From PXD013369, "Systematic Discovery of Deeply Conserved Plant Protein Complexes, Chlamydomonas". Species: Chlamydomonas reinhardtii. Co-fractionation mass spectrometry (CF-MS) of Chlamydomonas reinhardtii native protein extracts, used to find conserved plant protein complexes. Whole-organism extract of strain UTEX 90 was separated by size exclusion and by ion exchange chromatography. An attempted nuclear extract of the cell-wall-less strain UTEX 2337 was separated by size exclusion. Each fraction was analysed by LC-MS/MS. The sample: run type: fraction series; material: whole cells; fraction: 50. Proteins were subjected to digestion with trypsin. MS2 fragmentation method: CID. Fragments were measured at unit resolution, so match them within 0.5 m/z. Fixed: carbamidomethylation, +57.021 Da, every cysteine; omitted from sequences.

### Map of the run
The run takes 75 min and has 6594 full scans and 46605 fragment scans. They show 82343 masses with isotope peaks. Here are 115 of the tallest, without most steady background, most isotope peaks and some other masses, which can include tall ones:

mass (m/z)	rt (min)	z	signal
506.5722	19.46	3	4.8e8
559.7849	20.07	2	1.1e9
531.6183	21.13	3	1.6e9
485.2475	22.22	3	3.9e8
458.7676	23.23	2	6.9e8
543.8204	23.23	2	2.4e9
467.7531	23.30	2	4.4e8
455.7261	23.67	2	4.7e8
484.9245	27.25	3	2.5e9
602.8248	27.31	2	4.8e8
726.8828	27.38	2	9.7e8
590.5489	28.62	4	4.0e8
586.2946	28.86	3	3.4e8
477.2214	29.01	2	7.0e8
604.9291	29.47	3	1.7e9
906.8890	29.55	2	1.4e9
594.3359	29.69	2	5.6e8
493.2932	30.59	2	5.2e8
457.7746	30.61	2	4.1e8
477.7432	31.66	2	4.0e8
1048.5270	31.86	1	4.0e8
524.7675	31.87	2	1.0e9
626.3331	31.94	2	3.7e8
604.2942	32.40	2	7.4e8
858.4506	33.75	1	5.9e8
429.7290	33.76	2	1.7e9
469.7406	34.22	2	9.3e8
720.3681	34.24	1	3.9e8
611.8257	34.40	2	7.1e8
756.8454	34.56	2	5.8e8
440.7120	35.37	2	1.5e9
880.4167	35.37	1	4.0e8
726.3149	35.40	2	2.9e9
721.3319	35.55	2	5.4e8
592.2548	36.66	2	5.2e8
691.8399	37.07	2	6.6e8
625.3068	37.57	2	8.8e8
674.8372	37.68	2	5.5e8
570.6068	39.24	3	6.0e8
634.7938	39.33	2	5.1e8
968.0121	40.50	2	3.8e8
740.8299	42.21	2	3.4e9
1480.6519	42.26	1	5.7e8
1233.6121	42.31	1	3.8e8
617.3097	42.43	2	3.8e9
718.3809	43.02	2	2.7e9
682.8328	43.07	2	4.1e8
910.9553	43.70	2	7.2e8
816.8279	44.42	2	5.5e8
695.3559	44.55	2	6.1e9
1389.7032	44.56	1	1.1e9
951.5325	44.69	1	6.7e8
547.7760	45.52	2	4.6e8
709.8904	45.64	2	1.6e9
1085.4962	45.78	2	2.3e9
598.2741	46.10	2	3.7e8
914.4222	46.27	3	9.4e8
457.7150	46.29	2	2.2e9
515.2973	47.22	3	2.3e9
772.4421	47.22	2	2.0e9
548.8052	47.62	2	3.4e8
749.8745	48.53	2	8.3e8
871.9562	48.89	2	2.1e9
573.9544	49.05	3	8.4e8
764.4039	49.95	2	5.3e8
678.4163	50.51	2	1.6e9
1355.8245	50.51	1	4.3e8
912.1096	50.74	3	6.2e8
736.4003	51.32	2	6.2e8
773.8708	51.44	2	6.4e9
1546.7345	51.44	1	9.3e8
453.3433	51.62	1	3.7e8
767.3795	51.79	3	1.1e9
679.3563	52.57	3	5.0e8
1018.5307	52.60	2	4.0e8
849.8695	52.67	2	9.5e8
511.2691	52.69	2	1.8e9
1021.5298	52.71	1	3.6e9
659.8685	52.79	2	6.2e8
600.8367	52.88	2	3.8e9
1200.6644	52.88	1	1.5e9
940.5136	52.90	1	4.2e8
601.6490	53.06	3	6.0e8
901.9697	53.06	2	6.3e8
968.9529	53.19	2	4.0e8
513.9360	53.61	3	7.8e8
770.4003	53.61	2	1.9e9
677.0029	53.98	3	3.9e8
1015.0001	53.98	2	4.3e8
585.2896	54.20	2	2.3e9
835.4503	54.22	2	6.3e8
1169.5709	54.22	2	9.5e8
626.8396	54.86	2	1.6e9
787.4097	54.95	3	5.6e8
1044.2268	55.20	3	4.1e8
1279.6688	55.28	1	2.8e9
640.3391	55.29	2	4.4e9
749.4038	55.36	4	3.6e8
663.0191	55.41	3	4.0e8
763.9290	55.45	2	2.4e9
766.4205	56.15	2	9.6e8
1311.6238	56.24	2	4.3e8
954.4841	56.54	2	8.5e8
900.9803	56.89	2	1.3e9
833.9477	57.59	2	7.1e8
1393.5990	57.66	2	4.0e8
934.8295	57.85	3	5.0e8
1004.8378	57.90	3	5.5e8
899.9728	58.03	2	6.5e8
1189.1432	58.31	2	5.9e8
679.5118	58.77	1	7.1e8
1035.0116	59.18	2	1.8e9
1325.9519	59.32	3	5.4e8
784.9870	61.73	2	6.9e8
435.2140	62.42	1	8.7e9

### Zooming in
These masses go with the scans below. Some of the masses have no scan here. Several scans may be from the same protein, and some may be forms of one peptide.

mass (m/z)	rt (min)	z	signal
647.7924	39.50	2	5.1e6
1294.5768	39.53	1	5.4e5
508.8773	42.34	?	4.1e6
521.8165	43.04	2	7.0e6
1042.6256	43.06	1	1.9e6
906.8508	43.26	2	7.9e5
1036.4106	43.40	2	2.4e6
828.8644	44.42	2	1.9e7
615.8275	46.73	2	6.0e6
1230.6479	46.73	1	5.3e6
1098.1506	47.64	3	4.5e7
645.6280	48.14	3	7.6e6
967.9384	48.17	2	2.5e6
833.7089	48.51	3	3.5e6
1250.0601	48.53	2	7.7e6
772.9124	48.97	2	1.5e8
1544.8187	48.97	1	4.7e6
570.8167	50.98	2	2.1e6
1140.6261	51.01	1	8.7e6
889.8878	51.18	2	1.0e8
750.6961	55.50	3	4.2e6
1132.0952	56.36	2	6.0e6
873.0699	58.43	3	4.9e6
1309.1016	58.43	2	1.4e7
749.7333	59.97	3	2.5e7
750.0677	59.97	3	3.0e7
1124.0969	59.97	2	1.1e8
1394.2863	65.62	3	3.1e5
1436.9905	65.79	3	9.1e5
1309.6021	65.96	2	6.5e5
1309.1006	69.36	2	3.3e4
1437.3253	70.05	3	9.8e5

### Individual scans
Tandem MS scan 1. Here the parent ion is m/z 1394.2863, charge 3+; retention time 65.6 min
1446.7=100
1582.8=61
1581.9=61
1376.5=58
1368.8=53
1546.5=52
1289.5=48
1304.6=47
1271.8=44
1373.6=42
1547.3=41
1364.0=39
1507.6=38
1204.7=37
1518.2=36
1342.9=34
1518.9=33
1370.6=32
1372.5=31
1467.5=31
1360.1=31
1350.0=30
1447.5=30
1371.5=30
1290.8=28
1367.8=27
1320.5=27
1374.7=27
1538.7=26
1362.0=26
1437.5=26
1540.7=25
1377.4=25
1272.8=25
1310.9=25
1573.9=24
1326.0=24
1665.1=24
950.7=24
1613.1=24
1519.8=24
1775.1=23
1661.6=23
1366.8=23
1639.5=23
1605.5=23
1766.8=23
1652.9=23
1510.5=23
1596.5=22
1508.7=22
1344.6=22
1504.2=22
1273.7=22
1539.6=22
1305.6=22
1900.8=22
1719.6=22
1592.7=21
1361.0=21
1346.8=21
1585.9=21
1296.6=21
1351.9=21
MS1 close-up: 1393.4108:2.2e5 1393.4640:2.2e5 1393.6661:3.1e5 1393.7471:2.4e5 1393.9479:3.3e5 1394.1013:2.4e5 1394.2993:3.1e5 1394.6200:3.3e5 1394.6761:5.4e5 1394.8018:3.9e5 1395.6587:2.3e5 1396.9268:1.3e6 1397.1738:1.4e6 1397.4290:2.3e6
Labelled peaks: y20^2+ (1204.7) | b12 (1289.5) | y10 (1304.6) | y10 M+1 (1305.6) | y25^2+ (1446.7) | y11 (1467.5) | y12 (1538.7) | y12 M+1 (1539.6) | y27^2+ (1546.5) | y28^2+ (1581.9) | y15 (1900.8)
Interpretation: AFETNLQTIASINLDAASTFTASCN(+0.98)AYCDTDFDTFQR
ID confidence: 50%
Also possible: AFETNLQTIASIN(+0.98)LDAASTFTASCNAYCDTDFDTFQR (5%)
The fragments leave the site open.
From: Peptidase C1A papain C-terminal domain-containing protein (CHLRE_01g010832v5, A0A2K3E5G0), if the peptide is right

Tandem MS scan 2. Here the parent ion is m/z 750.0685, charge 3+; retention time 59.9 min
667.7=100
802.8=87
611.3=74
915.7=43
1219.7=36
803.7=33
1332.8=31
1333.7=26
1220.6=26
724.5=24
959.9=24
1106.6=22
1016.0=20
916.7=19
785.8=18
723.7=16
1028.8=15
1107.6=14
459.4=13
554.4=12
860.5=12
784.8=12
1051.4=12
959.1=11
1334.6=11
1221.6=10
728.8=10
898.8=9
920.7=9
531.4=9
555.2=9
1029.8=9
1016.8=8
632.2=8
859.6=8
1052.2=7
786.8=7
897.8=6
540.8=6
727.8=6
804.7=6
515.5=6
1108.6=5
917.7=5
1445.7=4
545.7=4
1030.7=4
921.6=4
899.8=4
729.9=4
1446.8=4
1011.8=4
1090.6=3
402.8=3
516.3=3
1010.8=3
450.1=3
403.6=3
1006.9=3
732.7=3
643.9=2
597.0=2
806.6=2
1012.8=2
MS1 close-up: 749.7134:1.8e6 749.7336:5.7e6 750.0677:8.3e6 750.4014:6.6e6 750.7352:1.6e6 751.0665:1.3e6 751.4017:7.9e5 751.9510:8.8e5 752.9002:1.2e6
Labelled peaks: b9^2+ (554.4) | b10^2+ (611.3) | b11^2+ (667.7) | y8 (802.8) | b7 (806.6) | y9-18 (897.8) | y9-17 (898.8) | y9-17 M+1 (899.8) | y9 (915.7) | y9 M+1 (916.7) | b17^2+ (959.9) | y10-17 (1011.8) | y10-17 M+1 (1012.8) | b18^2+ (1016.0) | y10 (1028.8) | y10 M+1 (1029.8) | b9-17 (1090.6)
Interpretation: VPLSDMYN(+0.98)WLIIGNTQALAK
ID confidence: 85%
Also possible: VPLSDMYNWLIIGNTQALAK selected as M+1 (5%)
The 1 Da shift has two readings: isotope or deamidation.
From: Peptidase C1A papain C-terminal domain-containing protein (CHLRE_01g010832v5, A0A2K3E5G0)

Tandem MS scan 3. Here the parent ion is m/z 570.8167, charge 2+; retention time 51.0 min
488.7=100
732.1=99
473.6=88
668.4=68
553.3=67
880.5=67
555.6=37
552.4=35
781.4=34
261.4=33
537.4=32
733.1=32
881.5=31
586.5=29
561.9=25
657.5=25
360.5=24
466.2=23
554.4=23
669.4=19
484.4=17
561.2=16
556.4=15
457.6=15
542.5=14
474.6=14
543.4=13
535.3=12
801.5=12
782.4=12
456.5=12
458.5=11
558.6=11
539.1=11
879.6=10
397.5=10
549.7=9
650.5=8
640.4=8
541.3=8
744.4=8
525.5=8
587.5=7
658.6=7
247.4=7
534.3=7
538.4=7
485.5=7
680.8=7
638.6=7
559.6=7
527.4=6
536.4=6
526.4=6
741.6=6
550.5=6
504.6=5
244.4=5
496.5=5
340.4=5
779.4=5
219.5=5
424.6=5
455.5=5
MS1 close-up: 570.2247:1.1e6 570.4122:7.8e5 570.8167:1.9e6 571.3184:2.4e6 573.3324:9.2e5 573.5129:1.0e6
Labelled peaks: y2 (261.4) | b3 (340.4) | y3 (360.5) | b4 (397.5) | y4-18 (455.5) | y4-17 or a5 (456.5) | b5-18 (466.2) | y4 (473.6) | y4 M+1 (474.6) | b5 (484.4) | b5 M+1 (485.5) | a6 (527.4) | b6-18 (537.4) | b6 (555.6) | b6 M+1 (556.4) | precursor-18^2+ (561.9) | y5 (586.5) | y5 M+1 (587.5) | b7-18 (650.5) | y6 (657.5) | y6 M+1 (658.6) | b7 (668.4) | b7 M+1 (669.4) | b8 (781.4) | b8 M+1 (782.4) | y8 (801.5) | b9 (880.5) | b9 M+1 (881.5)
Interpretation: (-17.03)-QDLGSAILVNK
ID confidence: 99%
From: Peptidase C1A papain C-terminal domain-containing protein (CHLRE_01g010832v5, A0A2K3E5G0)

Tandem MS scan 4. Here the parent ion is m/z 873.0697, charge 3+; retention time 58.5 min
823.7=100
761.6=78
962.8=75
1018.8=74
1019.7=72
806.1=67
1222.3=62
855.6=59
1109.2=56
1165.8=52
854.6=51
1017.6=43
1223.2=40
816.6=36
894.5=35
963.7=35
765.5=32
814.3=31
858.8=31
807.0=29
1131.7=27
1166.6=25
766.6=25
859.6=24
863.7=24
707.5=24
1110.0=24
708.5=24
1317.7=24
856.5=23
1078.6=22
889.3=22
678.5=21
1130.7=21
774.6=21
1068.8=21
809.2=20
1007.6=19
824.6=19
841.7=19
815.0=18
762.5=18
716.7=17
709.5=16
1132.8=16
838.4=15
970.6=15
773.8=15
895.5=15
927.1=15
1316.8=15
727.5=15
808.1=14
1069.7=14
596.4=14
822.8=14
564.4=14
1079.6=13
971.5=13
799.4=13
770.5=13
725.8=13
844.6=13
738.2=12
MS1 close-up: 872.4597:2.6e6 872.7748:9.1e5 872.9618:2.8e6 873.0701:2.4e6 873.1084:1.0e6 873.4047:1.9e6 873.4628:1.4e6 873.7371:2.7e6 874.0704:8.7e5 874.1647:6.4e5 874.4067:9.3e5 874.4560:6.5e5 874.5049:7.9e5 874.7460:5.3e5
Labelled peaks: y4 (564.4) | y5 (678.5) | b15-18^2+ or y14-18^2+ (761.6) | y6 (765.5) | y14^2+ or b15^2+ (770.5) | y15^2+ or b16^2+ (806.1) | y7 (894.5) | y7 M+1 (895.5) | b18^2+ (927.1) | y8 (1007.6) | y9 (1078.6) | y9 M+1 (1079.6) | b21^2+ (1109.2) | b22^2+ (1165.8) | b23^2+ (1222.3)
Interpretation: NQGGCGSCWAFAATAALESNYLIR
ID confidence: 90%
From: Peptidase C1A papain C-terminal domain-containing protein (CHLRE_01g010832v5, A0A2K3E5G0)

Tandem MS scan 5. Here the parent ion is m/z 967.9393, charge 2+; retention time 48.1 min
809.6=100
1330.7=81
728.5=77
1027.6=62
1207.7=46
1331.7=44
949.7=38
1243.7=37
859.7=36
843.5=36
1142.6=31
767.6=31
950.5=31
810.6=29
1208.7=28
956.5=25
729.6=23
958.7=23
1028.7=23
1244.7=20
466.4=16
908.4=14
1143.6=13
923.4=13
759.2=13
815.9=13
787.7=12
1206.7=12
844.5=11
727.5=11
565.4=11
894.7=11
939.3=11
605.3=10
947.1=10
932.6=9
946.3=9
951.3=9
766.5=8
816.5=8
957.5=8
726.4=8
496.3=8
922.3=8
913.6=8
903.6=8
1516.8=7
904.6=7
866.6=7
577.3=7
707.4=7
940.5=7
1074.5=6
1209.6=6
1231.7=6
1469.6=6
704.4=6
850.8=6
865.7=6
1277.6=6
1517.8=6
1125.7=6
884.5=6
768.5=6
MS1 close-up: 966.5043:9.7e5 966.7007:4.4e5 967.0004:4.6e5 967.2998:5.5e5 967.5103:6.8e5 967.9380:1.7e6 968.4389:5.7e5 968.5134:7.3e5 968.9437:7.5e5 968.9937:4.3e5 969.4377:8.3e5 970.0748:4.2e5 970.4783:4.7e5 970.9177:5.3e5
Labelled peaks: y3 (466.4) | y4 (565.4) | a6 (577.3) | b6 (605.3) | y5 (728.5) | y5 M+1 (729.6) | y12^2+ (759.2) | y13^2+ (787.7) | y14^2+ (815.9) | y6 (843.5) | y6 M+1 (844.5) | y15^2+ (859.7) | b9 (908.4) | y7 (956.5) | y7 M+1 (957.5) | y8 (1027.6) | y8 M+1 (1028.7) | b11-18 (1074.5) | y9-17 (1125.7) | y9 (1142.6) | y9 M+1 (1143.6) | b12 (1207.7) | b12 M+1 (1208.7) | y10 (1243.7) | y10 M+1 (1244.7) | y11 (1330.7) | y11 M+1 (1331.7) | b14 (1469.6) | y12 (1516.8) | y12 M+1 (1517.8)
Interpretation: GCSGGWSTDALDYVYKR
ID confidence: 99%
From: Peptidase C1A papain C-terminal domain-containing protein (CHLRE_01g010832v5, A0A2K3E5G0)

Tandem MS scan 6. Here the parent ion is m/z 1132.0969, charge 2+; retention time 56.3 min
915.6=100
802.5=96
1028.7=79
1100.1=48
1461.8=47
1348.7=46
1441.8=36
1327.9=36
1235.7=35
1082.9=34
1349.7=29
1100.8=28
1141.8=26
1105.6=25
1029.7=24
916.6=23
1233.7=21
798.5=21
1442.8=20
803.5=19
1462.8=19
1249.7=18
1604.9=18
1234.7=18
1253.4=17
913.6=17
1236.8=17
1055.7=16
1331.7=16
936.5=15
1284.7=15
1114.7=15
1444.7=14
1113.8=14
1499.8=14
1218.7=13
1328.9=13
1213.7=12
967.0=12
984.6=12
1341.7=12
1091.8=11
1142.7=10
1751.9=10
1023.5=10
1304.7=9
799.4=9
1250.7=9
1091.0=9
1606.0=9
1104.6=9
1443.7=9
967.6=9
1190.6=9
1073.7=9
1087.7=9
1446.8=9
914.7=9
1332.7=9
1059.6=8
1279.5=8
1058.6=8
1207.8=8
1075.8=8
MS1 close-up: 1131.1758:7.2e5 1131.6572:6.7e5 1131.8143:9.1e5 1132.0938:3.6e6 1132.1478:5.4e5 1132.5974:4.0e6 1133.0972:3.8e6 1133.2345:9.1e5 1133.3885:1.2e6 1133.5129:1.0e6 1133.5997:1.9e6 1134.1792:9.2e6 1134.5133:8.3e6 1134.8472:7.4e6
Against scan 2, this peptide measures about 15.00 Da heavier. Shared peaks include scan 2's y8, y9 and y10.
Labelled peaks: y8 (802.5) | y8 M+1 (803.5) | y9 (915.6) | y9 M+1 (916.6) | b8 (936.5) | y10 (1028.7) | y10 M+1 (1029.7) | y19^2+ (1082.9) | b9-18 (1104.6) | b9-17 (1105.6) | y11 (1141.8) | y11 M+1 (1142.7) | b10-17 (1218.7) | b10 (1235.7) | b10 M+1 (1236.8) | y12 (1327.9) | y12 M+1 (1328.9) | b11-17 (1331.7) | b11-17 M+1 (1332.7) | b11 (1348.7) | b11 M+1 (1349.7) | y13 (1441.8) | y13 M+1 (1442.8) | b12-17 (1444.7) | b12 (1461.8) | b12 M+1 (1462.8) | y14 (1604.9) | y14 M+1 (1606.0) | y15 (1751.9)
Interpretation: VPLSDM(+15.99)YNWLIIGNTQALAK
ID confidence: 90%
From: Peptidase C1A papain C-terminal domain-containing protein (CHLRE_01g010832v5, A0A2K3E5G0)

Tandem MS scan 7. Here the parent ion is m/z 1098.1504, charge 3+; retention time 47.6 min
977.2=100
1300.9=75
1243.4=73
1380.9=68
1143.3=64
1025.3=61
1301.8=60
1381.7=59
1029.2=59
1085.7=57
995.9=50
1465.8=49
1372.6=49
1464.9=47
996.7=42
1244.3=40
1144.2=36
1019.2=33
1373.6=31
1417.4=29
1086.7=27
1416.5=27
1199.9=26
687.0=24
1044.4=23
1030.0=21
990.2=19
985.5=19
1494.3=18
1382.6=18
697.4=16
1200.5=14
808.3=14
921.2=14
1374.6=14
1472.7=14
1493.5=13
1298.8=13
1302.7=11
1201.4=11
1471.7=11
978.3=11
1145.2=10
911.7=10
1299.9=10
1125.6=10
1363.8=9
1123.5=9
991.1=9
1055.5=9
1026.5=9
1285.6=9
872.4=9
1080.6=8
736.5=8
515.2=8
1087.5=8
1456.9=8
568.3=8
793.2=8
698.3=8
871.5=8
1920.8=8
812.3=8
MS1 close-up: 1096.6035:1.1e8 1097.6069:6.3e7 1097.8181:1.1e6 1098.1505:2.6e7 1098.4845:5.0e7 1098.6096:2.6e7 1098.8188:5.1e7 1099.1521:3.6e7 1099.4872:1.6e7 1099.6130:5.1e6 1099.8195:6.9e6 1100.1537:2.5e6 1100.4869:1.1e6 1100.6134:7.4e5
Labelled peaks: b6-18 (515.2) | y6 (568.3) | y13^2+ (687.0) | y7 (697.4) | y7 M+1 (698.3) | y14^2+ (736.5) | y15^2+ (793.2) | b8 (808.3) | y8 (812.3) | b17^2+ (911.7) | y17^2+ (921.2) | y18^2+ (985.5) | y28^3+ or b19-18^2+ (995.9) | y29^3+ (1025.3) | y19^2+ (1029.2) | y20^2+ (1085.7) | b11 (1123.5) | y11 (1125.6) | y21^2+ (1143.3) | y22^2+ (1199.9) | y23^2+ (1243.4) | y12 (1285.6) | b24^2+ (1298.8) | y24^2+ (1300.9) | y13 (1372.6) | y13 M+1 (1373.6) | y25^2+ (1380.9) | y26^2+ (1416.5) | y27^2+ (1464.9) | y14 (1471.7) | y28^2+ (1493.5) | b18 (1920.8)
Interpretation: YGSGPACDSLDLSEQQLVSCANKDEGYGGSK
ID confidence: 99%
From: Peptidase C1A papain C-terminal domain-containing protein (CHLRE_01g010832v5, A0A2K3E5G0)

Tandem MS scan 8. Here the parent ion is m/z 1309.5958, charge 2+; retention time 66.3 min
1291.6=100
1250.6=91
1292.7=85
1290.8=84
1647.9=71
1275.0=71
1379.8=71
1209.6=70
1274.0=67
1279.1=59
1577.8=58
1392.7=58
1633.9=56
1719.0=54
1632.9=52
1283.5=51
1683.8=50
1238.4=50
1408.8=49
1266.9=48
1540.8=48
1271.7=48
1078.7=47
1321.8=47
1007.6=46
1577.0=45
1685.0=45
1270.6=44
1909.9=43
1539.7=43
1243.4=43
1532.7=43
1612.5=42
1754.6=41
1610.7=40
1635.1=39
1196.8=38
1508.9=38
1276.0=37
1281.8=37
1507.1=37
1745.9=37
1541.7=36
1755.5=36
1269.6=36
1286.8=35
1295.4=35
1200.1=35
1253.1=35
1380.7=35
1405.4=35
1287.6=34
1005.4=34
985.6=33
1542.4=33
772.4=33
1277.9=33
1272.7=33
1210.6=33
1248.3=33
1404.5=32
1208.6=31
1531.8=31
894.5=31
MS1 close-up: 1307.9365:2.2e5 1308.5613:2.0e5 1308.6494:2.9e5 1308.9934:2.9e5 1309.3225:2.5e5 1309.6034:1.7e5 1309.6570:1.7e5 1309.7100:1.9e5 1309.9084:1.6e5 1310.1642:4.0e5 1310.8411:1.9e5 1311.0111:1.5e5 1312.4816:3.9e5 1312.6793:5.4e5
Labelled peaks: y7 (894.5) | y8 (1007.6) | y9 (1078.7) | y11 (1250.6) | y12 (1321.8) | y13 (1392.7) | b15 or y14 (1539.7) | b16 or y15 (1610.7)
Interpretation: NQGGCGSCWAFAATAALESNYLIR selected as M+1
ID confidence: 40%
Also possible: N(+0.98)QGGCGSCWAFAATAALESNYLIR (25%); NQ(+0.98)GGCGSCWAFAATAALESNYLIR (20%)
The 1 Da shift has two readings: isotope or deamidation.
From: Peptidase C1A papain C-terminal domain-containing protein (CHLRE_01g010832v5, A0A2K3E5G0)

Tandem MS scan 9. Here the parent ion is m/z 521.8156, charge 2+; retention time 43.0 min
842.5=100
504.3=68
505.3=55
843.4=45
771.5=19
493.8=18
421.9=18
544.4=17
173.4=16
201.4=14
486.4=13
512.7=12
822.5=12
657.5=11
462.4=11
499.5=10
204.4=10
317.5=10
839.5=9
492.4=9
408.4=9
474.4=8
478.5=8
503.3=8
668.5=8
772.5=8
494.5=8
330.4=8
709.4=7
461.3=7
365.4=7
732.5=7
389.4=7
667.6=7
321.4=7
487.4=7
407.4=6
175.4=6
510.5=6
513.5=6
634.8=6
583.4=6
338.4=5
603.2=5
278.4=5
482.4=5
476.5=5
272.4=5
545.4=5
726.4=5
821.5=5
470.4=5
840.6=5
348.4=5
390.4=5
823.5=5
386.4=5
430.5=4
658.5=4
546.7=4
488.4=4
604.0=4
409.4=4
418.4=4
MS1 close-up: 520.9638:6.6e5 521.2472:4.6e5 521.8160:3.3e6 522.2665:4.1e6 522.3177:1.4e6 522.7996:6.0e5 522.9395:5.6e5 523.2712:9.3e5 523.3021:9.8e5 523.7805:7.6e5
Labelled peaks: b2 (201.4) | y2 (204.4) | y3 (317.5) | y8^2+ (421.9) | y4 (430.5) | y9^2+ (478.5) | b5-17 (482.4) | b5 (499.5) | precursor-18^2+ (512.7) | y5 (544.4) | y5 M+1 (545.4) | y6 (657.5) | y6 M+1 (658.5) | b7-17 (709.4) | b7 (726.4) | y7 (771.5) | y7 M+1 (772.5) | b8-18 (821.5) | b8-17 (822.5) | b8-17 M+1 (823.5) | b8 (839.5) | b8 M+1 (840.6) | y8 (842.5) | y8 M+1 (843.4)
Interpretation: SIANLNIIGK
ID confidence: 99%
From: Peptidase C1A papain C-terminal domain-containing protein (CHLRE_01g010832v5, A0A2K3E5G0)

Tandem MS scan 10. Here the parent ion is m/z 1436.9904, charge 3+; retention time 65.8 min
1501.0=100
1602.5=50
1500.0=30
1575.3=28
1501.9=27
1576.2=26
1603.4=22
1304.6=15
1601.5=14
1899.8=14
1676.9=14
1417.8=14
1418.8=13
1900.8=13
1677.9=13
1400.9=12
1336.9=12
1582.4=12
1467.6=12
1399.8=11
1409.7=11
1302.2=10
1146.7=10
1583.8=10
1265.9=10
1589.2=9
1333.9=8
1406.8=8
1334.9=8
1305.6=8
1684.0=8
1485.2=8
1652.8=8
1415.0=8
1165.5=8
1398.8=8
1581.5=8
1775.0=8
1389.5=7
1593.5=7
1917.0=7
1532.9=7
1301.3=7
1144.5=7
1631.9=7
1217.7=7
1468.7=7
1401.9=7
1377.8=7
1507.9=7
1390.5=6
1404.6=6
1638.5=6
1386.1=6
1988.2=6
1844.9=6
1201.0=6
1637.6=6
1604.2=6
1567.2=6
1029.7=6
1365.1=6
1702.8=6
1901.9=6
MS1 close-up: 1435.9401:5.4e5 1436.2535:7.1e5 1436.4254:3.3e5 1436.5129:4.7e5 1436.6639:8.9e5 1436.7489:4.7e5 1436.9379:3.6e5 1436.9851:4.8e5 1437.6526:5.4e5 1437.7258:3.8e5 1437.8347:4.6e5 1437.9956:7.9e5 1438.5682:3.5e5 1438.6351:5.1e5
Labelled peaks: y9 (1144.5) | b10 (1146.7) | b11 (1217.7) | y10 (1304.6) | y10 M+1 (1305.6) | b13-18 (1399.8) | b13 (1417.8) | b13 M+1 (1418.8) | y11 (1467.6) | y11 M+1 (1468.7) | y13 (1652.8) | y15 (1899.8) | y15 M+1 (1900.8) | y34^2+ (1917.0)
Interpretation: KAFETNLQTIASINLDAASTFTASCNAYCDTDFDTFQR selected as M+1
ID confidence: 85%
From: Peptidase C1A papain C-terminal domain-containing protein (CHLRE_01g010832v5, A0A2K3E5G0)

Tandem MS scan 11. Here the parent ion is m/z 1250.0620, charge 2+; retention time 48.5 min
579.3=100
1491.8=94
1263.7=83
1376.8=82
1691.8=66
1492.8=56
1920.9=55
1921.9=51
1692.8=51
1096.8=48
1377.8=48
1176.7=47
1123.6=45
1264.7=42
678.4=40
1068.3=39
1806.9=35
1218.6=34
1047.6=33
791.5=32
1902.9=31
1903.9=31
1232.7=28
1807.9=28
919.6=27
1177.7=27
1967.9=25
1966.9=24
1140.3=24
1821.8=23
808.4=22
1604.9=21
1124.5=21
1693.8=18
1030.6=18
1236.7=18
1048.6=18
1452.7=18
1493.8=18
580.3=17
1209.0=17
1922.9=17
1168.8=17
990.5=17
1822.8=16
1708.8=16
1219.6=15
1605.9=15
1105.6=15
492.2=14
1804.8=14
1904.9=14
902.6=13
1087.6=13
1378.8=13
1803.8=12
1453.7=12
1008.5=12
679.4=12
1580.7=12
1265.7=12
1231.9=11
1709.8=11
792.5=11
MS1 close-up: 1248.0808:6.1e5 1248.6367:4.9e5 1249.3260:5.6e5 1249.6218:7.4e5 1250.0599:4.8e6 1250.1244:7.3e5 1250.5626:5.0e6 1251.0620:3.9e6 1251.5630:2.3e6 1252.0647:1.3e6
Relative to scan 7, this peptide measures about 793.32 Da lighter. The peaks in common include scan 7's b8, b11 and b18. Moved by the same mass, divided by the ion's charge: that scan's y12 to 492.2 (y4 here), y13 to 579.3 (y5 here), y14 to 678.4 (y6 here), y27^2+ to 1068.3 (y19^2+ here), y28^2+ to 1096.8 (y20^2+ here).
Labelled peaks: y4 (492.2) | y5 (579.3) | y5 M+1 (580.3) | y6 (678.4) | y6 M+1 (679.4) | y7 (791.5) | y7 M+1 (792.5) | b8 (808.4) | y8-17 (902.6) | y8 (919.6) | b10-18 (990.5) | b10 (1008.5) | y9-17 (1030.6) | y9 (1047.6) | y9 M+1 (1048.6) | y19^2+ (1068.3) | y20-18^2+ (1087.6) | y20^2+ (1096.8) | b11 (1123.6) | b11 M+1 (1124.5) | y21^2+ (1140.3) | y22^2+ (1168.8) | y10 (1176.7) | y10 M+1 (1177.7) | b12-18 (1218.6) | b12-18 M+1 (1219.6) | b12 (1236.7) | y11 (1263.7) | y11 M+1 (1264.7) | y12 (1376.8) | y12 M+1 (1377.8) | b14 (1452.7) | b14 M+1 (1453.7) | y13 (1491.8) | y13 M+1 (1492.8) | b15 (1580.7) | y14 (1604.9) | y14 M+1 (1605.9) | y15 (1691.8) | y15 M+1 (1692.8) | b16 (1708.8) | b16 M+1 (1709.8) | b17-18 (1803.8) | y16 (1806.9) | y16 M+1 (1807.9) | b17 (1821.8) | b17 M+1 (1822.8) | b18-18 (1902.9) | b18-18 M+1 (1903.9) | b18 (1920.9) | b18 M+1 (1921.9) | y17 (1966.9) | y17 M+1 (1967.9)
Interpretation: YGSGPACDSLDLSEQQLVSCANK
ID confidence: 99%
From: Peptidase C1A papain C-terminal domain-containing protein (CHLRE_01g010832v5, A0A2K3E5G0)

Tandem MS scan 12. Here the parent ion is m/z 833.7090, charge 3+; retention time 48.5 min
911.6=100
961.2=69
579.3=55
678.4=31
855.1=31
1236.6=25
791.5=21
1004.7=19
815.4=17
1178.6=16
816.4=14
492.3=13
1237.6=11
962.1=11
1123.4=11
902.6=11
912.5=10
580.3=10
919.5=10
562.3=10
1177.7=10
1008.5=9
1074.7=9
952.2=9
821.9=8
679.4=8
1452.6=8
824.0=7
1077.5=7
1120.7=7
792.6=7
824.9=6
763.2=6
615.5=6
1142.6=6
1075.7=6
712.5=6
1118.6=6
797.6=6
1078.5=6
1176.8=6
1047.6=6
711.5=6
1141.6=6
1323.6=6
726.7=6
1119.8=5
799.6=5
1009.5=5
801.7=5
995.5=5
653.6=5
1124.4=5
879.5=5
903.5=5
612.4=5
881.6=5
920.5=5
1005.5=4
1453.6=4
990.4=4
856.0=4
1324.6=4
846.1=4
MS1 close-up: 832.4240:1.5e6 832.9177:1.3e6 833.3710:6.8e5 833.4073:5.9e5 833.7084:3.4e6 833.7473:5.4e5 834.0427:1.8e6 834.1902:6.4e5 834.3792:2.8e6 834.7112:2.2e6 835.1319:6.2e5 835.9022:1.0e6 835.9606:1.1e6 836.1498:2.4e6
Same neutral mass as scan 11, in a different charge state and at about the same time. Shared peaks include that scan's b12, b14, y4, y5, y6, y7, y8 and y9.
Labelled peaks: y4 (492.3) | b11^2+ or y5-17 (562.3) | y5 (579.3) | y5 M+1 (580.3) | y6 (678.4) | y6 M+1 (679.4) | y7 (791.5) | y7 M+1 (792.6) | b16^2+ (855.1) | b17-18^2+ or y8-17 (902.6) | b17^2+ (911.6) | y8 (919.5) | y8 M+1 (920.5) | b18-18^2+ (952.2) | b18^2+ (961.2) | b10-18 (990.4) | b19-18^2+ (995.5) | b19^2+ (1004.7) | b10 (1008.5) | b10 M+1 (1009.5) | y9 (1047.6) | b11 (1123.4) | b11 M+1 (1124.4) | b12 (1236.6) | b12 M+1 (1237.6) | b13 (1323.6) | b13 M+1 (1324.6) | b14 (1452.6) | b14 M+1 (1453.6)
Interpretation: YGSGPACDSLDLSEQQLVSCANK
ID confidence: 99%
From: Peptidase C1A papain C-terminal domain-containing protein (CHLRE_01g010832v5, A0A2K3E5G0)

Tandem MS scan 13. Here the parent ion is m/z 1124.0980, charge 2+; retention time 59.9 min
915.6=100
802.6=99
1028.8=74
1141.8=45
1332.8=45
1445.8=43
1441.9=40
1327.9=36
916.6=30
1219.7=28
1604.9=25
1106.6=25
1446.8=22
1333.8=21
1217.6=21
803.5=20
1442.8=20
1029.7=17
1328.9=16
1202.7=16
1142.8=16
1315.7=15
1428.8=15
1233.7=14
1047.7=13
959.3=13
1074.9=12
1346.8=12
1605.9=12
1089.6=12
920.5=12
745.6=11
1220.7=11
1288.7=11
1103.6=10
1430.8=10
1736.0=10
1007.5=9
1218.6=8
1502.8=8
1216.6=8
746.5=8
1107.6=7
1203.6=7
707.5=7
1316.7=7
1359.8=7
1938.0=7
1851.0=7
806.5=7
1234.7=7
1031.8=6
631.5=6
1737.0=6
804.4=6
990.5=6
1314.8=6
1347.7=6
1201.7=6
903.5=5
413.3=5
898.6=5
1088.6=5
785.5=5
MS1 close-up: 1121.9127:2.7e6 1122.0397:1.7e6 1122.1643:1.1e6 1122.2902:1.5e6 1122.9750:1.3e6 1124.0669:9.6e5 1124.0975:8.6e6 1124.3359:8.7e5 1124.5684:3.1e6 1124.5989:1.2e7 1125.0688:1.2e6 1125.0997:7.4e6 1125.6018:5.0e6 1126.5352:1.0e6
Against scan 2, the neutral mass is about 1.00 Da lighter. The peaks in common include scan 2's b7, y8, y9 and y10.
Labelled peaks: y6 (631.5) | y7 (745.6) | y8-17 (785.5) | y8 (802.6) | y8 M+1 (803.5) | b7 (806.5) | y9-17 (898.6) | b8-17 (903.5) | y9 (915.6) | y9 M+1 (916.6) | b8 (920.5) | y10 (1028.8) | y10 M+1 (1029.7) | y19^2+ (1074.9) | b9-18 (1088.6) | b9-17 (1089.6) | b9 (1106.6) | b9 M+1 (1107.6) | y11 (1141.8) | y11 M+1 (1142.8) | b10-18 (1201.7) | b10-17 (1202.7) | b10-17 M+1 (1203.6) | b10 (1219.7) | b10 M+1 (1220.7) | b11-18 (1314.8) | b11-17 (1315.7) | b11-17 M+1 (1316.7) | y12 (1327.9) | y12 M+1 (1328.9) | b11 (1332.8) | b11 M+1 (1333.8) | b12-17 (1428.8) | y13 (1441.9) | y13 M+1 (1442.8) | b12 (1445.8) | b12 M+1 (1446.8) | b13 (1502.8) | y14 (1604.9) | y14 M+1 (1605.9) | y15 (1736.0) | y15 M+1 (1737.0) | y16 (1851.0) | y17 (1938.0)
Interpretation: VPLSDMYNWLIIGNTQALAK
ID confidence: 99%
From: Peptidase C1A papain C-terminal domain-containing protein (CHLRE_01g010832v5, A0A2K3E5G0)

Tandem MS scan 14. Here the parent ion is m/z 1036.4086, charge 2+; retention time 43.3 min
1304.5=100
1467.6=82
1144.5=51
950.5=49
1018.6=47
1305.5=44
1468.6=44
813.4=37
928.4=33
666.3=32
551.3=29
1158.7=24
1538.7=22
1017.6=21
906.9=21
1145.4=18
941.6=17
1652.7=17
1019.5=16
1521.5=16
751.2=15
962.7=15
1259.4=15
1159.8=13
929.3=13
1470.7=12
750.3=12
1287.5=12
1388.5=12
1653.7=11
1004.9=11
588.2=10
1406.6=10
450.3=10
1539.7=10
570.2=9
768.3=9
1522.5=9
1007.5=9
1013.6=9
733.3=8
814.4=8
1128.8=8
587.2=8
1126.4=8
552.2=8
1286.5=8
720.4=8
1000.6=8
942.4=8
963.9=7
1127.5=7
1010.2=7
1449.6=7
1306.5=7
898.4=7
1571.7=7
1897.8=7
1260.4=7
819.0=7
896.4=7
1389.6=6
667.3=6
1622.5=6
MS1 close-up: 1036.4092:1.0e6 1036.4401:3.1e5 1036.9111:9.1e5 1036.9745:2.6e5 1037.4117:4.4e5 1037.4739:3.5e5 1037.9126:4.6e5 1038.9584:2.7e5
Labelled peaks: y3 (450.3) | y4 (551.3) | y4 M+1 (552.2) | b6-18 (587.2) | b6-17 (588.2) | y5 (666.3) | y5 M+1 (667.3) | b7-18 (750.3) | b7-17 (751.2) | b7 (768.3) | y6 (813.4) | y6 M+1 (814.4) | y14^2+ (906.9) | y7 (928.4) | y7 M+1 (929.3) | y15-18^2+ (941.6) | y15^2+ (950.5) | b10-18 or y9-18 (1126.4) | y9 (1144.5) | y9 M+1 (1145.4) | b11 (1259.4) | b11 M+1 (1260.4) | y10-18 (1286.5) | y10-17 (1287.5) | y10 (1304.5) | y10 M+1 (1305.5) | b12-18 (1388.5) | b12 (1406.6) | y11-18 (1449.6) | y11 (1467.6) | y11 M+1 (1468.6) | b13 (1521.5) | b13 M+1 (1522.5) | y12 (1538.7) | y12 M+1 (1539.7) | b14 (1622.5) | y13 (1652.7) | y13 M+1 (1653.7) | b16 (1897.8)
Interpretation: TASCNAYCDTDFDTFQR
ID confidence: 99%
From: Peptidase C1A papain C-terminal domain-containing protein (CHLRE_01g010832v5, A0A2K3E5G0)

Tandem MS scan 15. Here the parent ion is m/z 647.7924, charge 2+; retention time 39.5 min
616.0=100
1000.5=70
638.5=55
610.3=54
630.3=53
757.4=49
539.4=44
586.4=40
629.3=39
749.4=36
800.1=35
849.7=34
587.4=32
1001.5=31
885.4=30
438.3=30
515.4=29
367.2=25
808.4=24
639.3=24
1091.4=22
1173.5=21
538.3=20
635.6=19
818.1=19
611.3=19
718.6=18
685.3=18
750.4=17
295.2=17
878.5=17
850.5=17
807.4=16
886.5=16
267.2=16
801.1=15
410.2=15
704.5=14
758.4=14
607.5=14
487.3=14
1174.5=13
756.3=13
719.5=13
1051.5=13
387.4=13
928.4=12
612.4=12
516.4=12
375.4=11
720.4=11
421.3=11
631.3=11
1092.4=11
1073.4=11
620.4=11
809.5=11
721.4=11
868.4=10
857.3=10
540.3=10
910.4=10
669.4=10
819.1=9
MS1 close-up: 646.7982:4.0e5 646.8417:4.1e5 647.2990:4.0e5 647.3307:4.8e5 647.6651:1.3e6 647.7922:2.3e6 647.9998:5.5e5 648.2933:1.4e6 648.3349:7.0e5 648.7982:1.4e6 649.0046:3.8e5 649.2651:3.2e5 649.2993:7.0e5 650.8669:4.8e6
Labelled peaks: a2 (267.2) | b2 (295.2) | y3 (367.2) | b3 (410.2) | y4 (438.3) | b4 (538.3) | y5 (539.4) | y5 M+1 (540.3) | y6 (610.3) | y6 M+1 (611.3) | precursor-18^2+ (638.5) | b5 (685.3) | b6 (756.3) | y7 (757.4) | y7 M+1 (758.4) | b7 (857.3) | y8 (885.4) | y8 M+1 (886.5) | b8-18 (910.4) | b8 (928.4) | y9 (1000.5) | y9 M+1 (1001.5) | b9-18 (1073.4) | b9 (1091.4) | b9 M+1 (1092.4)
Interpretation: M(+15.99)FDQFATAYGK
ID confidence: 99%
From: Peptidase C1A papain C-terminal domain-containing protein (CHLRE_01g010832v5, A0A2K3E5G0)

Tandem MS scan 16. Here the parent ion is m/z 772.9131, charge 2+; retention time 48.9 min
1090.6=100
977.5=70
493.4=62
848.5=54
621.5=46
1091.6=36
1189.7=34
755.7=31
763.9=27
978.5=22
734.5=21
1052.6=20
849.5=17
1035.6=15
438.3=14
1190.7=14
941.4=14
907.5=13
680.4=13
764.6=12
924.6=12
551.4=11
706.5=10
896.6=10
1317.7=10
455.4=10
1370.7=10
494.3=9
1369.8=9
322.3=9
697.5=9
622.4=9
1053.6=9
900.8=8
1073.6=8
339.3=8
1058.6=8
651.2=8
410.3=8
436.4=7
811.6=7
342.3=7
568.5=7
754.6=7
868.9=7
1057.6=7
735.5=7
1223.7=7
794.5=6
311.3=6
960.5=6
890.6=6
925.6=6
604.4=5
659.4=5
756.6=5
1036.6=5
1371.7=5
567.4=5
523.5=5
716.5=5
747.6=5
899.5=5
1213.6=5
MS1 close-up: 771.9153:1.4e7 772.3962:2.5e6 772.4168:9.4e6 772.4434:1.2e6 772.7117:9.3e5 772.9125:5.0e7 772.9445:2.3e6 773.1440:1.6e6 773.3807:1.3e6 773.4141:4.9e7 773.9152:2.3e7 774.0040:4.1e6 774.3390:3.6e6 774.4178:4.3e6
Labelled peaks: y2 (322.3) | b4-17 (339.3) | y3 (436.4) | b5-17 (438.3) | b5 (455.4) | y4 (493.4) | y4 M+1 (494.3) | b6-17 (551.4) | b6 (568.5) | y5-17 (604.4) | y5 (621.5) | y5 M+1 (622.4) | y12^2+ (659.4) | b7-17 (680.4) | b7 (697.5) | y6 (734.5) | y6 M+1 (735.5) | precursor-18^2+ (763.9) | b8-17 (794.5) | b8 (811.6) | y7 (848.5) | y7 M+1 (849.5) | a9 (896.6) | b9-17 (907.5) | b9 (924.6) | b9 M+1 (925.6) | y8-17 (960.5) | y8 (977.5) | y8 M+1 (978.5) | b10-17 (1035.6) | b10-17 M+1 (1036.6) | b10 (1052.6) | b10 M+1 (1053.6) | y9-17 (1073.6) | y9 (1090.6) | y9 M+1 (1091.6) | y10 (1189.7) | y10 M+1 (1190.7) | b12 (1223.7) | y12 (1317.7) | b13 (1370.7) | b13 M+1 (1371.7)
Interpretation: LNGAVLENLQGNFR
ID confidence: 99%
From: Peptidase C1A papain C-terminal domain-containing protein (CHLRE_01g010832v5, A0A2K3E5G0)

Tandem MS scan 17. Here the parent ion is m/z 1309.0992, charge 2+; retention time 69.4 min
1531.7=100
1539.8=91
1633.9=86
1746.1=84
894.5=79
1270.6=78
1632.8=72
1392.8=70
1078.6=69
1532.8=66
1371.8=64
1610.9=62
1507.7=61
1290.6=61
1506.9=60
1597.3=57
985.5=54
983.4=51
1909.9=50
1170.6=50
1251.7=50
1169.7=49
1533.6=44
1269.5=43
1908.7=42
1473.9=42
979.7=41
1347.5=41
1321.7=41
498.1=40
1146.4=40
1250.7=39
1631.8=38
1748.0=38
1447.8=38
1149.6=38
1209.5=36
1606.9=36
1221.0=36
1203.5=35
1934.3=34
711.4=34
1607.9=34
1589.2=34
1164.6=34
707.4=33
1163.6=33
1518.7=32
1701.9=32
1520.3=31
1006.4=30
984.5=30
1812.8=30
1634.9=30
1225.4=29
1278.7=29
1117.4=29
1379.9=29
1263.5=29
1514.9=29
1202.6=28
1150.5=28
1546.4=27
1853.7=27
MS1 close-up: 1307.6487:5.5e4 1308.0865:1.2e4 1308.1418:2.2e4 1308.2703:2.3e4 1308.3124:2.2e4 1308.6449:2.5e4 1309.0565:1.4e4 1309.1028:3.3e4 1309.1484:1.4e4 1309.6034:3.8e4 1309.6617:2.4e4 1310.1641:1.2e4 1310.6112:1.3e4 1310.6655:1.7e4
Labelled peaks: y7 (894.5) | y9 (1078.6) | y10 (1149.6) | y10 M+1 (1150.5) | b11 (1225.4) | y11 (1250.7) | b12-18 (1278.7) | y12 (1321.7) | y13 (1392.8) | y14 (1539.8) | y15 (1610.9)
Interpretation: NQGGCGSCWAFAATAALESNYLIR
ID confidence: 90%
From: Peptidase C1A papain C-terminal domain-containing protein (CHLRE_01g010832v5, A0A2K3E5G0)

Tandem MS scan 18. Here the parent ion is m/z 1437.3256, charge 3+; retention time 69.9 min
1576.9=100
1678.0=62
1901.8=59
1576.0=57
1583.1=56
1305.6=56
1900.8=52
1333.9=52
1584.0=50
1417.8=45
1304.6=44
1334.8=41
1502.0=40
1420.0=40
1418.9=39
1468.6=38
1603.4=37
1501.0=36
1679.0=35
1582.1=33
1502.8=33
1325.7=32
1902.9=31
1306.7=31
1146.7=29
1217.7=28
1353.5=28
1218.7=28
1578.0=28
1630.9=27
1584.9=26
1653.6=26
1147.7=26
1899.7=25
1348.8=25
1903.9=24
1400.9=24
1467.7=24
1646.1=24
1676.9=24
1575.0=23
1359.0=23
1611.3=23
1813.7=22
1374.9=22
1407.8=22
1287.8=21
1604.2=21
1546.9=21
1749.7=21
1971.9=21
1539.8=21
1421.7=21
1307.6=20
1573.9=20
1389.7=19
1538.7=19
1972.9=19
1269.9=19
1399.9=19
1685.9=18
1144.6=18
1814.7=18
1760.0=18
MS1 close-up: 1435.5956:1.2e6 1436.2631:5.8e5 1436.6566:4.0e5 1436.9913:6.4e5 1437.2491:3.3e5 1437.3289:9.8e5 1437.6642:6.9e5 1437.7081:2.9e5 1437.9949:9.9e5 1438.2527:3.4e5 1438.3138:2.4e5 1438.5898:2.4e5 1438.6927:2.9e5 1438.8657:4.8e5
Labelled peaks: y9 (1144.6) | b10 (1146.7) | b10 M+1 (1147.7) | b11 (1217.7) | b12-17 (1287.8) | y10 or b12 (1304.6) | y24^2+ or a13 (1389.7) | b13-18 (1399.9) | b13 (1417.8) | b13 M+1 (1418.9) | b27^2+ (1421.7) | y11 (1467.7) | y12 (1538.7) | y12 M+1 (1539.8) | y27^2+ (1546.9) | y28^2+ (1582.1) | b29^2+ (1583.1) | y13 (1653.6) | b16 (1760.0) | y14 (1813.7) | y14 M+1 (1814.7) | y15 (1900.8) | y15 M+1 (1901.8)
Interpretation: KAFETNLQTIASINLDAASTFTASCN(+0.98)AYCDTDFDTFQR selected as M+1
ID confidence: 80%
Also possible: KAFETNLQTIASINLDAASTFTASCNAYCDTDFDTFQR selected as M+2 (5%)
The 1 Da shift has two readings: isotope or deamidation.
From: Peptidase C1A papain C-terminal domain-containing protein (CHLRE_01g010832v5, A0A2K3E5G0)

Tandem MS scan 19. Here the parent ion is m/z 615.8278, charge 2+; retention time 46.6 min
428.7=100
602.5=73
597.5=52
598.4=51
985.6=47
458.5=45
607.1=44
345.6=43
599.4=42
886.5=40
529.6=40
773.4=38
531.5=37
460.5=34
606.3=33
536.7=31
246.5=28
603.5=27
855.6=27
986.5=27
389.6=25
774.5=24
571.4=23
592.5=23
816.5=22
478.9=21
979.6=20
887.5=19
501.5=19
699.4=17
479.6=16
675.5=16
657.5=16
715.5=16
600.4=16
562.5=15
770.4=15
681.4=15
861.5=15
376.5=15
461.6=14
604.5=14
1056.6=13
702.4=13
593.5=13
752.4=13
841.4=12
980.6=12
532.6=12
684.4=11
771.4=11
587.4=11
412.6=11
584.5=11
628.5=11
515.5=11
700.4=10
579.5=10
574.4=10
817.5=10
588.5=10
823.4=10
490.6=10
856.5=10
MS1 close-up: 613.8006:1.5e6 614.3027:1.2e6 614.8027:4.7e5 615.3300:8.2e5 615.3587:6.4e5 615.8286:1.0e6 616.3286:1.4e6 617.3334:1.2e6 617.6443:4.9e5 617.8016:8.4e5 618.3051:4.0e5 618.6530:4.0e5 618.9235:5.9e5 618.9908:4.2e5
Labelled peaks: y3 (345.6) | y8^2+ (428.7) | y4 (458.5) | y9^2+ (478.9) | y5 (529.6) | b5 (574.4) | precursor-18^2+ (607.1) | y6 (657.5) | b6-18 (684.4) | b6 (702.4) | b7 (773.4) | b7 M+1 (774.5) | y8 (855.6) | y8 M+1 (856.5) | b8 (886.5) | b8 M+1 (887.5) | b9 (985.6) | b9 M+1 (986.5) | b10 (1056.6)
Interpretation: (-17.03)-QYTPTQALVAR
ID confidence: 99%
From: Peptidase C1A papain C-terminal domain-containing protein (CHLRE_01g010832v5, A0A2K3E5G0)

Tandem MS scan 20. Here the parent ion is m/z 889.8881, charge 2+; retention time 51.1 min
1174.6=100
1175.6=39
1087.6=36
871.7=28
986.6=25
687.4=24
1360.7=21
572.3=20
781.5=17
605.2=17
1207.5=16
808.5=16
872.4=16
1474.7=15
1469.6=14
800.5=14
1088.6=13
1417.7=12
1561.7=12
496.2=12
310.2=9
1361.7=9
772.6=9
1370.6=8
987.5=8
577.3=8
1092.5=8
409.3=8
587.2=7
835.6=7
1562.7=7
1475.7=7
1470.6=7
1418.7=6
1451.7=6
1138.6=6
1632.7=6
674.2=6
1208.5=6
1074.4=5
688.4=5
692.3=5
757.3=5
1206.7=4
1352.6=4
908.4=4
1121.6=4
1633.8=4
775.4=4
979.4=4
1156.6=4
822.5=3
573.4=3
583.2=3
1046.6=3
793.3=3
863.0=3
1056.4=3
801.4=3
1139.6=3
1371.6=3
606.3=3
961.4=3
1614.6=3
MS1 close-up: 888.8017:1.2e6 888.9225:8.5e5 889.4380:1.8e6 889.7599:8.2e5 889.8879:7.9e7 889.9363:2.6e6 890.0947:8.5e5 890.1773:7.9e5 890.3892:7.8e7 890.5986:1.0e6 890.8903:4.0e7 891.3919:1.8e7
Compared with scan 5, this peptide measures about 156.10 Da lighter. Recurring here: scan 5's b6, b9, b12 and b14. Moved by the same mass: scan 5's y3 to 310.2 (y2 here), y4 to 409.3 (y3 here), y5 to 572.3 (y4 here), y6 to 687.4 (y5 here), y7 to 800.5 (y6 here).
Labelled peaks: y2 (310.2) | y3 (409.3) | y4 (572.3) | y4 M+1 (573.4) | a6 (577.3) | b6-18 (587.2) | b6 (605.2) | b6 M+1 (606.3) | b7-18 (674.2) | y5 (687.4) | y5 M+1 (688.4) | b7 (692.3) | y14-18^2+ (772.6) | b8-18 (775.4) | y14^2+ (781.5) | b8 (793.3) | y6 (800.5) | y6 M+1 (801.4) | y7 (871.7) | b9 (908.4) | b10-18 (961.4) | b10 (979.4) | y8 (986.6) | y8 M+1 (987.5) | b11-18 (1074.4) | y9 (1087.6) | y9 M+1 (1088.6) | b11 (1092.5) | y10-18 (1156.6) | y10 (1174.6) | y10 M+1 (1175.6) | b12 (1207.5) | b12 M+1 (1208.5) | b13-18 (1352.6) | y11 (1360.7) | y11 M+1 (1361.7) | b13 (1370.6) | b13 M+1 (1371.6) | y12 (1417.7) | y12 M+1 (1418.7) | b14-18 (1451.7) | b14 (1469.6) | b14 M+1 (1470.6) | y13 (1474.7) | y13 M+1 (1475.7) | y14 (1561.7) | y14 M+1 (1562.7) | b15-18 (1614.6) | b15 (1632.7) | b15 M+1 (1633.8)
Interpretation: GCSGGWSTDALDYVYK
ID confidence: 99%
From: Peptidase C1A papain C-terminal domain-containing protein (CHLRE_01g010832v5, A0A2K3E5G0)

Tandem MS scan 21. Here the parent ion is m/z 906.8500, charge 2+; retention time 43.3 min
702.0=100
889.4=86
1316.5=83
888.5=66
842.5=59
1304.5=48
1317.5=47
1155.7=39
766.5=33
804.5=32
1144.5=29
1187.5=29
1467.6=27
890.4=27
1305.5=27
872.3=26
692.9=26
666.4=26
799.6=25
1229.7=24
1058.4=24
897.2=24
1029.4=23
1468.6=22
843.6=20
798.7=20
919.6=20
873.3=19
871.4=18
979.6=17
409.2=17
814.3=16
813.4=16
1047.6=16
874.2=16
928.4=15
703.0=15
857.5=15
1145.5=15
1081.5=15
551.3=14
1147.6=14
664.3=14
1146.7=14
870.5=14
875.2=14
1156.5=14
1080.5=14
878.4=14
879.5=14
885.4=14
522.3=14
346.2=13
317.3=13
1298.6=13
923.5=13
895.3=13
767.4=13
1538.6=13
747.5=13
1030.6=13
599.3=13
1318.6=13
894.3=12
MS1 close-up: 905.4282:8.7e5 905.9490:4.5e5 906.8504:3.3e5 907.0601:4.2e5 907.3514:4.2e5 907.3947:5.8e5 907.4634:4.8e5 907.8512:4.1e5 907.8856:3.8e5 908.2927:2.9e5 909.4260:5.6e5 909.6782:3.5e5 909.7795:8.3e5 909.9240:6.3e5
Against scan 14, this peptide measures about 259.12 Da lighter. Shared peaks include scan 14's y4, y5, y6, y7, y9, y10, y11 and y12.
Labelled peaks: b3 (346.2) | y4 (551.3) | y5 (666.4) | y6 (813.4) | b7 (885.4) | y7 (928.4) | y8 (1029.4) | y8 M+1 (1030.6) | y9 (1144.5) | y9 M+1 (1145.5) | y10 (1304.5) | y10 M+1 (1305.5) | y11 (1467.6) | y11 M+1 (1468.6) | y12 (1538.6)
Interpretation: CNAYCDTDFDTFQR
ID confidence: 90%
From: Peptidase C1A papain C-terminal domain-containing protein (CHLRE_01g010832v5, A0A2K3E5G0)

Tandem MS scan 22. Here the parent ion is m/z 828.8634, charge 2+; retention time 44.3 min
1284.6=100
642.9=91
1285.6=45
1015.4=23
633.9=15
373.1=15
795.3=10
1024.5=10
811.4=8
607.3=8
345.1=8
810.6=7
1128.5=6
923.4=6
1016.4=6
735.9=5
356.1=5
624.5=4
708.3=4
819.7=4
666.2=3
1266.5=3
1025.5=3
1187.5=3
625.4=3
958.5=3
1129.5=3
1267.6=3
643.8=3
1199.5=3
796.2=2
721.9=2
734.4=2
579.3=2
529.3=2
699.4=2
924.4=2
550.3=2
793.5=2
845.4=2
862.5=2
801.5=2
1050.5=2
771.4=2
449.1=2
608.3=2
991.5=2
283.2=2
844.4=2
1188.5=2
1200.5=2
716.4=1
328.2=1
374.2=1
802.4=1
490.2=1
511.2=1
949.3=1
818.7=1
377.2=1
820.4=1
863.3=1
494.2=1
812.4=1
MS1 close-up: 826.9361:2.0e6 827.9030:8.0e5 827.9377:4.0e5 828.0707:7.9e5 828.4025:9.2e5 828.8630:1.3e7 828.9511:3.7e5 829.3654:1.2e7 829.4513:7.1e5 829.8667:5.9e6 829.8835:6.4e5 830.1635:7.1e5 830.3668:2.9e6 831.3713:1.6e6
Labelled peaks: a2 (345.1) | b2 (373.1) | b2 M+1 (374.2) | y4 (550.3) | y5 (607.3) | y5 M+1 (608.3) | y11-18^2+ (633.9) | y11^2+ (642.9) | y6 (708.3) | b5 (734.4) | y12^2+ (735.9) | y7 (795.3) | y7 M+1 (796.2) | y8 (923.4) | y8 M+1 (924.4) | y9 (1024.5) | y9 M+1 (1025.5) | b8 (1050.5) | y10 (1187.5) | y10 M+1 (1188.5) | y11-18 (1266.5) | y11 (1284.6) | y11 M+1 (1285.6)
Interpretation: WWPYTQSTGTCNR
ID confidence: 99%
From: Peptidase C1A papain C-terminal domain-containing protein (CHLRE_01g010832v5, A0A2K3E5G0)

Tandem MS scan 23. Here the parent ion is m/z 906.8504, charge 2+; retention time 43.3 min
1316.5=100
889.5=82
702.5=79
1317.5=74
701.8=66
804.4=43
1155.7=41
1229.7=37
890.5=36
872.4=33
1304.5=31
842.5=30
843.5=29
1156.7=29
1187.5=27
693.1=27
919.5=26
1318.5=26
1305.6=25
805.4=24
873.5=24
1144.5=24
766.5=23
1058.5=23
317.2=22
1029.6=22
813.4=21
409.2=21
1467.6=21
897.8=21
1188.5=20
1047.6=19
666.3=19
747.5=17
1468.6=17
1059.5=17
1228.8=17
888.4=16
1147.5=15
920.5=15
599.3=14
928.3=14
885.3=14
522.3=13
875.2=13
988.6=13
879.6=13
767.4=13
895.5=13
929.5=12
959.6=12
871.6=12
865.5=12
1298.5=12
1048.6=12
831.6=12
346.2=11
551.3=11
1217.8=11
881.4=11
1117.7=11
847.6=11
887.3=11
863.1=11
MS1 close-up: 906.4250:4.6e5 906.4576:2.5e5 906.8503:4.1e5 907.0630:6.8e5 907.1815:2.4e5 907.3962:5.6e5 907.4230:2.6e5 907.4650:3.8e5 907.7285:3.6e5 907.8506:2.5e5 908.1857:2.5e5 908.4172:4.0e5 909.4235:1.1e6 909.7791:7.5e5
The same precursor as scan 21 and at about the same time. The peaks in common include that scan's y4, y5, y6, y7, y8, y9, y10 and y11.
Labelled peaks: b3 (346.2) | y4 (551.3) | y5 (666.3) | y6 (813.4) | b7 (885.3) | precursor-18^2+ (897.8) | y7 (928.3) | y8 (1029.6) | y9 (1144.5) | b9 (1147.5) | y10 (1304.5) | y10 M+1 (1305.6) | y11 (1467.6) | y11 M+1 (1468.6)
Interpretation: CNAYCDTDFDTFQR
ID confidence: 90%
From: Peptidase C1A papain C-terminal domain-containing protein (CHLRE_01g010832v5, A0A2K3E5G0)

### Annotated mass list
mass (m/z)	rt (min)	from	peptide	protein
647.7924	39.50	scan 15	M(+15.99)FDQFATAYGK	Peptidase C1A papain C-terminal domain-containing protein (A0A2K3E5G0)
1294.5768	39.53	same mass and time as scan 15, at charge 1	M(+15.99)FDQFATAYGK	Peptidase C1A papain C-terminal domain-containing protein (A0A2K3E5G0)
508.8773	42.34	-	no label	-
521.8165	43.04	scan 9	SIANLNIIGK	Peptidase C1A papain C-terminal domain-containing protein (A0A2K3E5G0)
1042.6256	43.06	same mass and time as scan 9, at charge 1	SIANLNIIGK	Peptidase C1A papain C-terminal domain-containing protein (A0A2K3E5G0)
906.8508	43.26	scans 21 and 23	CNAYCDTDFDTFQR	Peptidase C1A papain C-terminal domain-containing protein (A0A2K3E5G0)
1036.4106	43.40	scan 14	TASCNAYCDTDFDTFQR	Peptidase C1A papain C-terminal domain-containing protein (A0A2K3E5G0)
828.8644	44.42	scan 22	WWPYTQSTGTCNR	Peptidase C1A papain C-terminal domain-containing protein (A0A2K3E5G0)
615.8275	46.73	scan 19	(-17.03)-QYTPTQALVAR	Peptidase C1A papain C-terminal domain-containing protein (A0A2K3E5G0)
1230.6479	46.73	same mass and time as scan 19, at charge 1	(-17.03)-QYTPTQALVAR	Peptidase C1A papain C-terminal domain-containing protein (A0A2K3E5G0)
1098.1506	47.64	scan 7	YGSGPACDSLDLSEQQLVSCANKDEGYGGSK	Peptidase C1A papain C-terminal domain-containing protein (A0A2K3E5G0)
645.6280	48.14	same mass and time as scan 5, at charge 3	GCSGGWSTDALDYVYKR	Peptidase C1A papain C-terminal domain-containing protein (A0A2K3E5G0)
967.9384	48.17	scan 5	GCSGGWSTDALDYVYKR	Peptidase C1A papain C-terminal domain-containing protein (A0A2K3E5G0)
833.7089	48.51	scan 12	YGSGPACDSLDLSEQQLVSCANK	Peptidase C1A papain C-terminal domain-containing protein (A0A2K3E5G0)
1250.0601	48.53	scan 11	YGSGPACDSLDLSEQQLVSCANK	Peptidase C1A papain C-terminal domain-containing protein (A0A2K3E5G0)
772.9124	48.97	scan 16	LNGAVLENLQGNFR	Peptidase C1A papain C-terminal domain-containing protein (A0A2K3E5G0)
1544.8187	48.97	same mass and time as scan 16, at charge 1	LNGAVLENLQGNFR	Peptidase C1A papain C-terminal domain-containing protein (A0A2K3E5G0)
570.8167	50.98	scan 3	(-17.03)-QDLGSAILVNK	Peptidase C1A papain C-terminal domain-containing protein (A0A2K3E5G0)
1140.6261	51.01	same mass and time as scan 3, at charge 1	(-17.03)-QDLGSAILVNK	Peptidase C1A papain C-terminal domain-containing protein (A0A2K3E5G0)
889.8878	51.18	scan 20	GCSGGWSTDALDYVYK	Peptidase C1A papain C-terminal domain-containing protein (A0A2K3E5G0)
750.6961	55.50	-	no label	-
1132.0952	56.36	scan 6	VPLSDM(+15.99)YNWLIIGNTQALAK	Peptidase C1A papain C-terminal domain-containing protein (A0A2K3E5G0)
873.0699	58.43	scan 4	NQGGCGSCWAFAATAALESNYLIR	Peptidase C1A papain C-terminal domain-containing protein (A0A2K3E5G0)
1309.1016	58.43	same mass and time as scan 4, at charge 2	NQGGCGSCWAFAATAALESNYLIR	Peptidase C1A papain C-terminal domain-containing protein (A0A2K3E5G0)
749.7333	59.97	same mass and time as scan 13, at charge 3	VPLSDMYNWLIIGNTQALAK	Peptidase C1A papain C-terminal domain-containing protein (A0A2K3E5G0)
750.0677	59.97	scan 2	VPLSDMYN(+0.98)WLIIGNTQALAK	Peptidase C1A papain C-terminal domain-containing protein (A0A2K3E5G0)
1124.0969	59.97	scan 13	VPLSDMYNWLIIGNTQALAK	Peptidase C1A papain C-terminal domain-containing protein (A0A2K3E5G0)
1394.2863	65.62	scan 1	AFETNLQTIASINLDAASTFTASCN(+0.98)AYCDTDFDTFQR (only a guess)	Peptidase C1A papain C-terminal domain-containing protein (A0A2K3E5G0), if the peptide is right
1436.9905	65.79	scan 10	KAFETNLQTIASINLDAASTFTASCNAYCDTDFDTFQR selected as M+1	Peptidase C1A papain C-terminal domain-containing protein (A0A2K3E5G0)
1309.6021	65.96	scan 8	NQGGCGSCWAFAATAALESNYLIR selected as M+1 (uncertain)	Peptidase C1A papain C-terminal domain-containing protein (A0A2K3E5G0)
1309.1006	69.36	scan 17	NQGGCGSCWAFAATAALESNYLIR	Peptidase C1A papain C-terminal domain-containing protein (A0A2K3E5G0)
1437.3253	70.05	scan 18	KAFETNLQTIASINLDAASTFTASCN(+0.98)AYCDTDFDTFQR selected as M+1 (uncertain)	Peptidase C1A papain C-terminal domain-containing protein (A0A2K3E5G0)

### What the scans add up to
- Scans 2, 3, 4, 5, 6, 7, 8, 9, 10, 11, 12, 13, 14, 15, 16, 17, 18, 19, 20, 21, 22 and 23: 15 peptides of Peptidase C1A papain C-terminal domain-containing protein (CHLRE_01g010832v5, A0A2K3E5G0). These scans cover residues 59-102, 110-180, 246-317 and 324-336 of its 620 residues. Scan 1 may belong here too.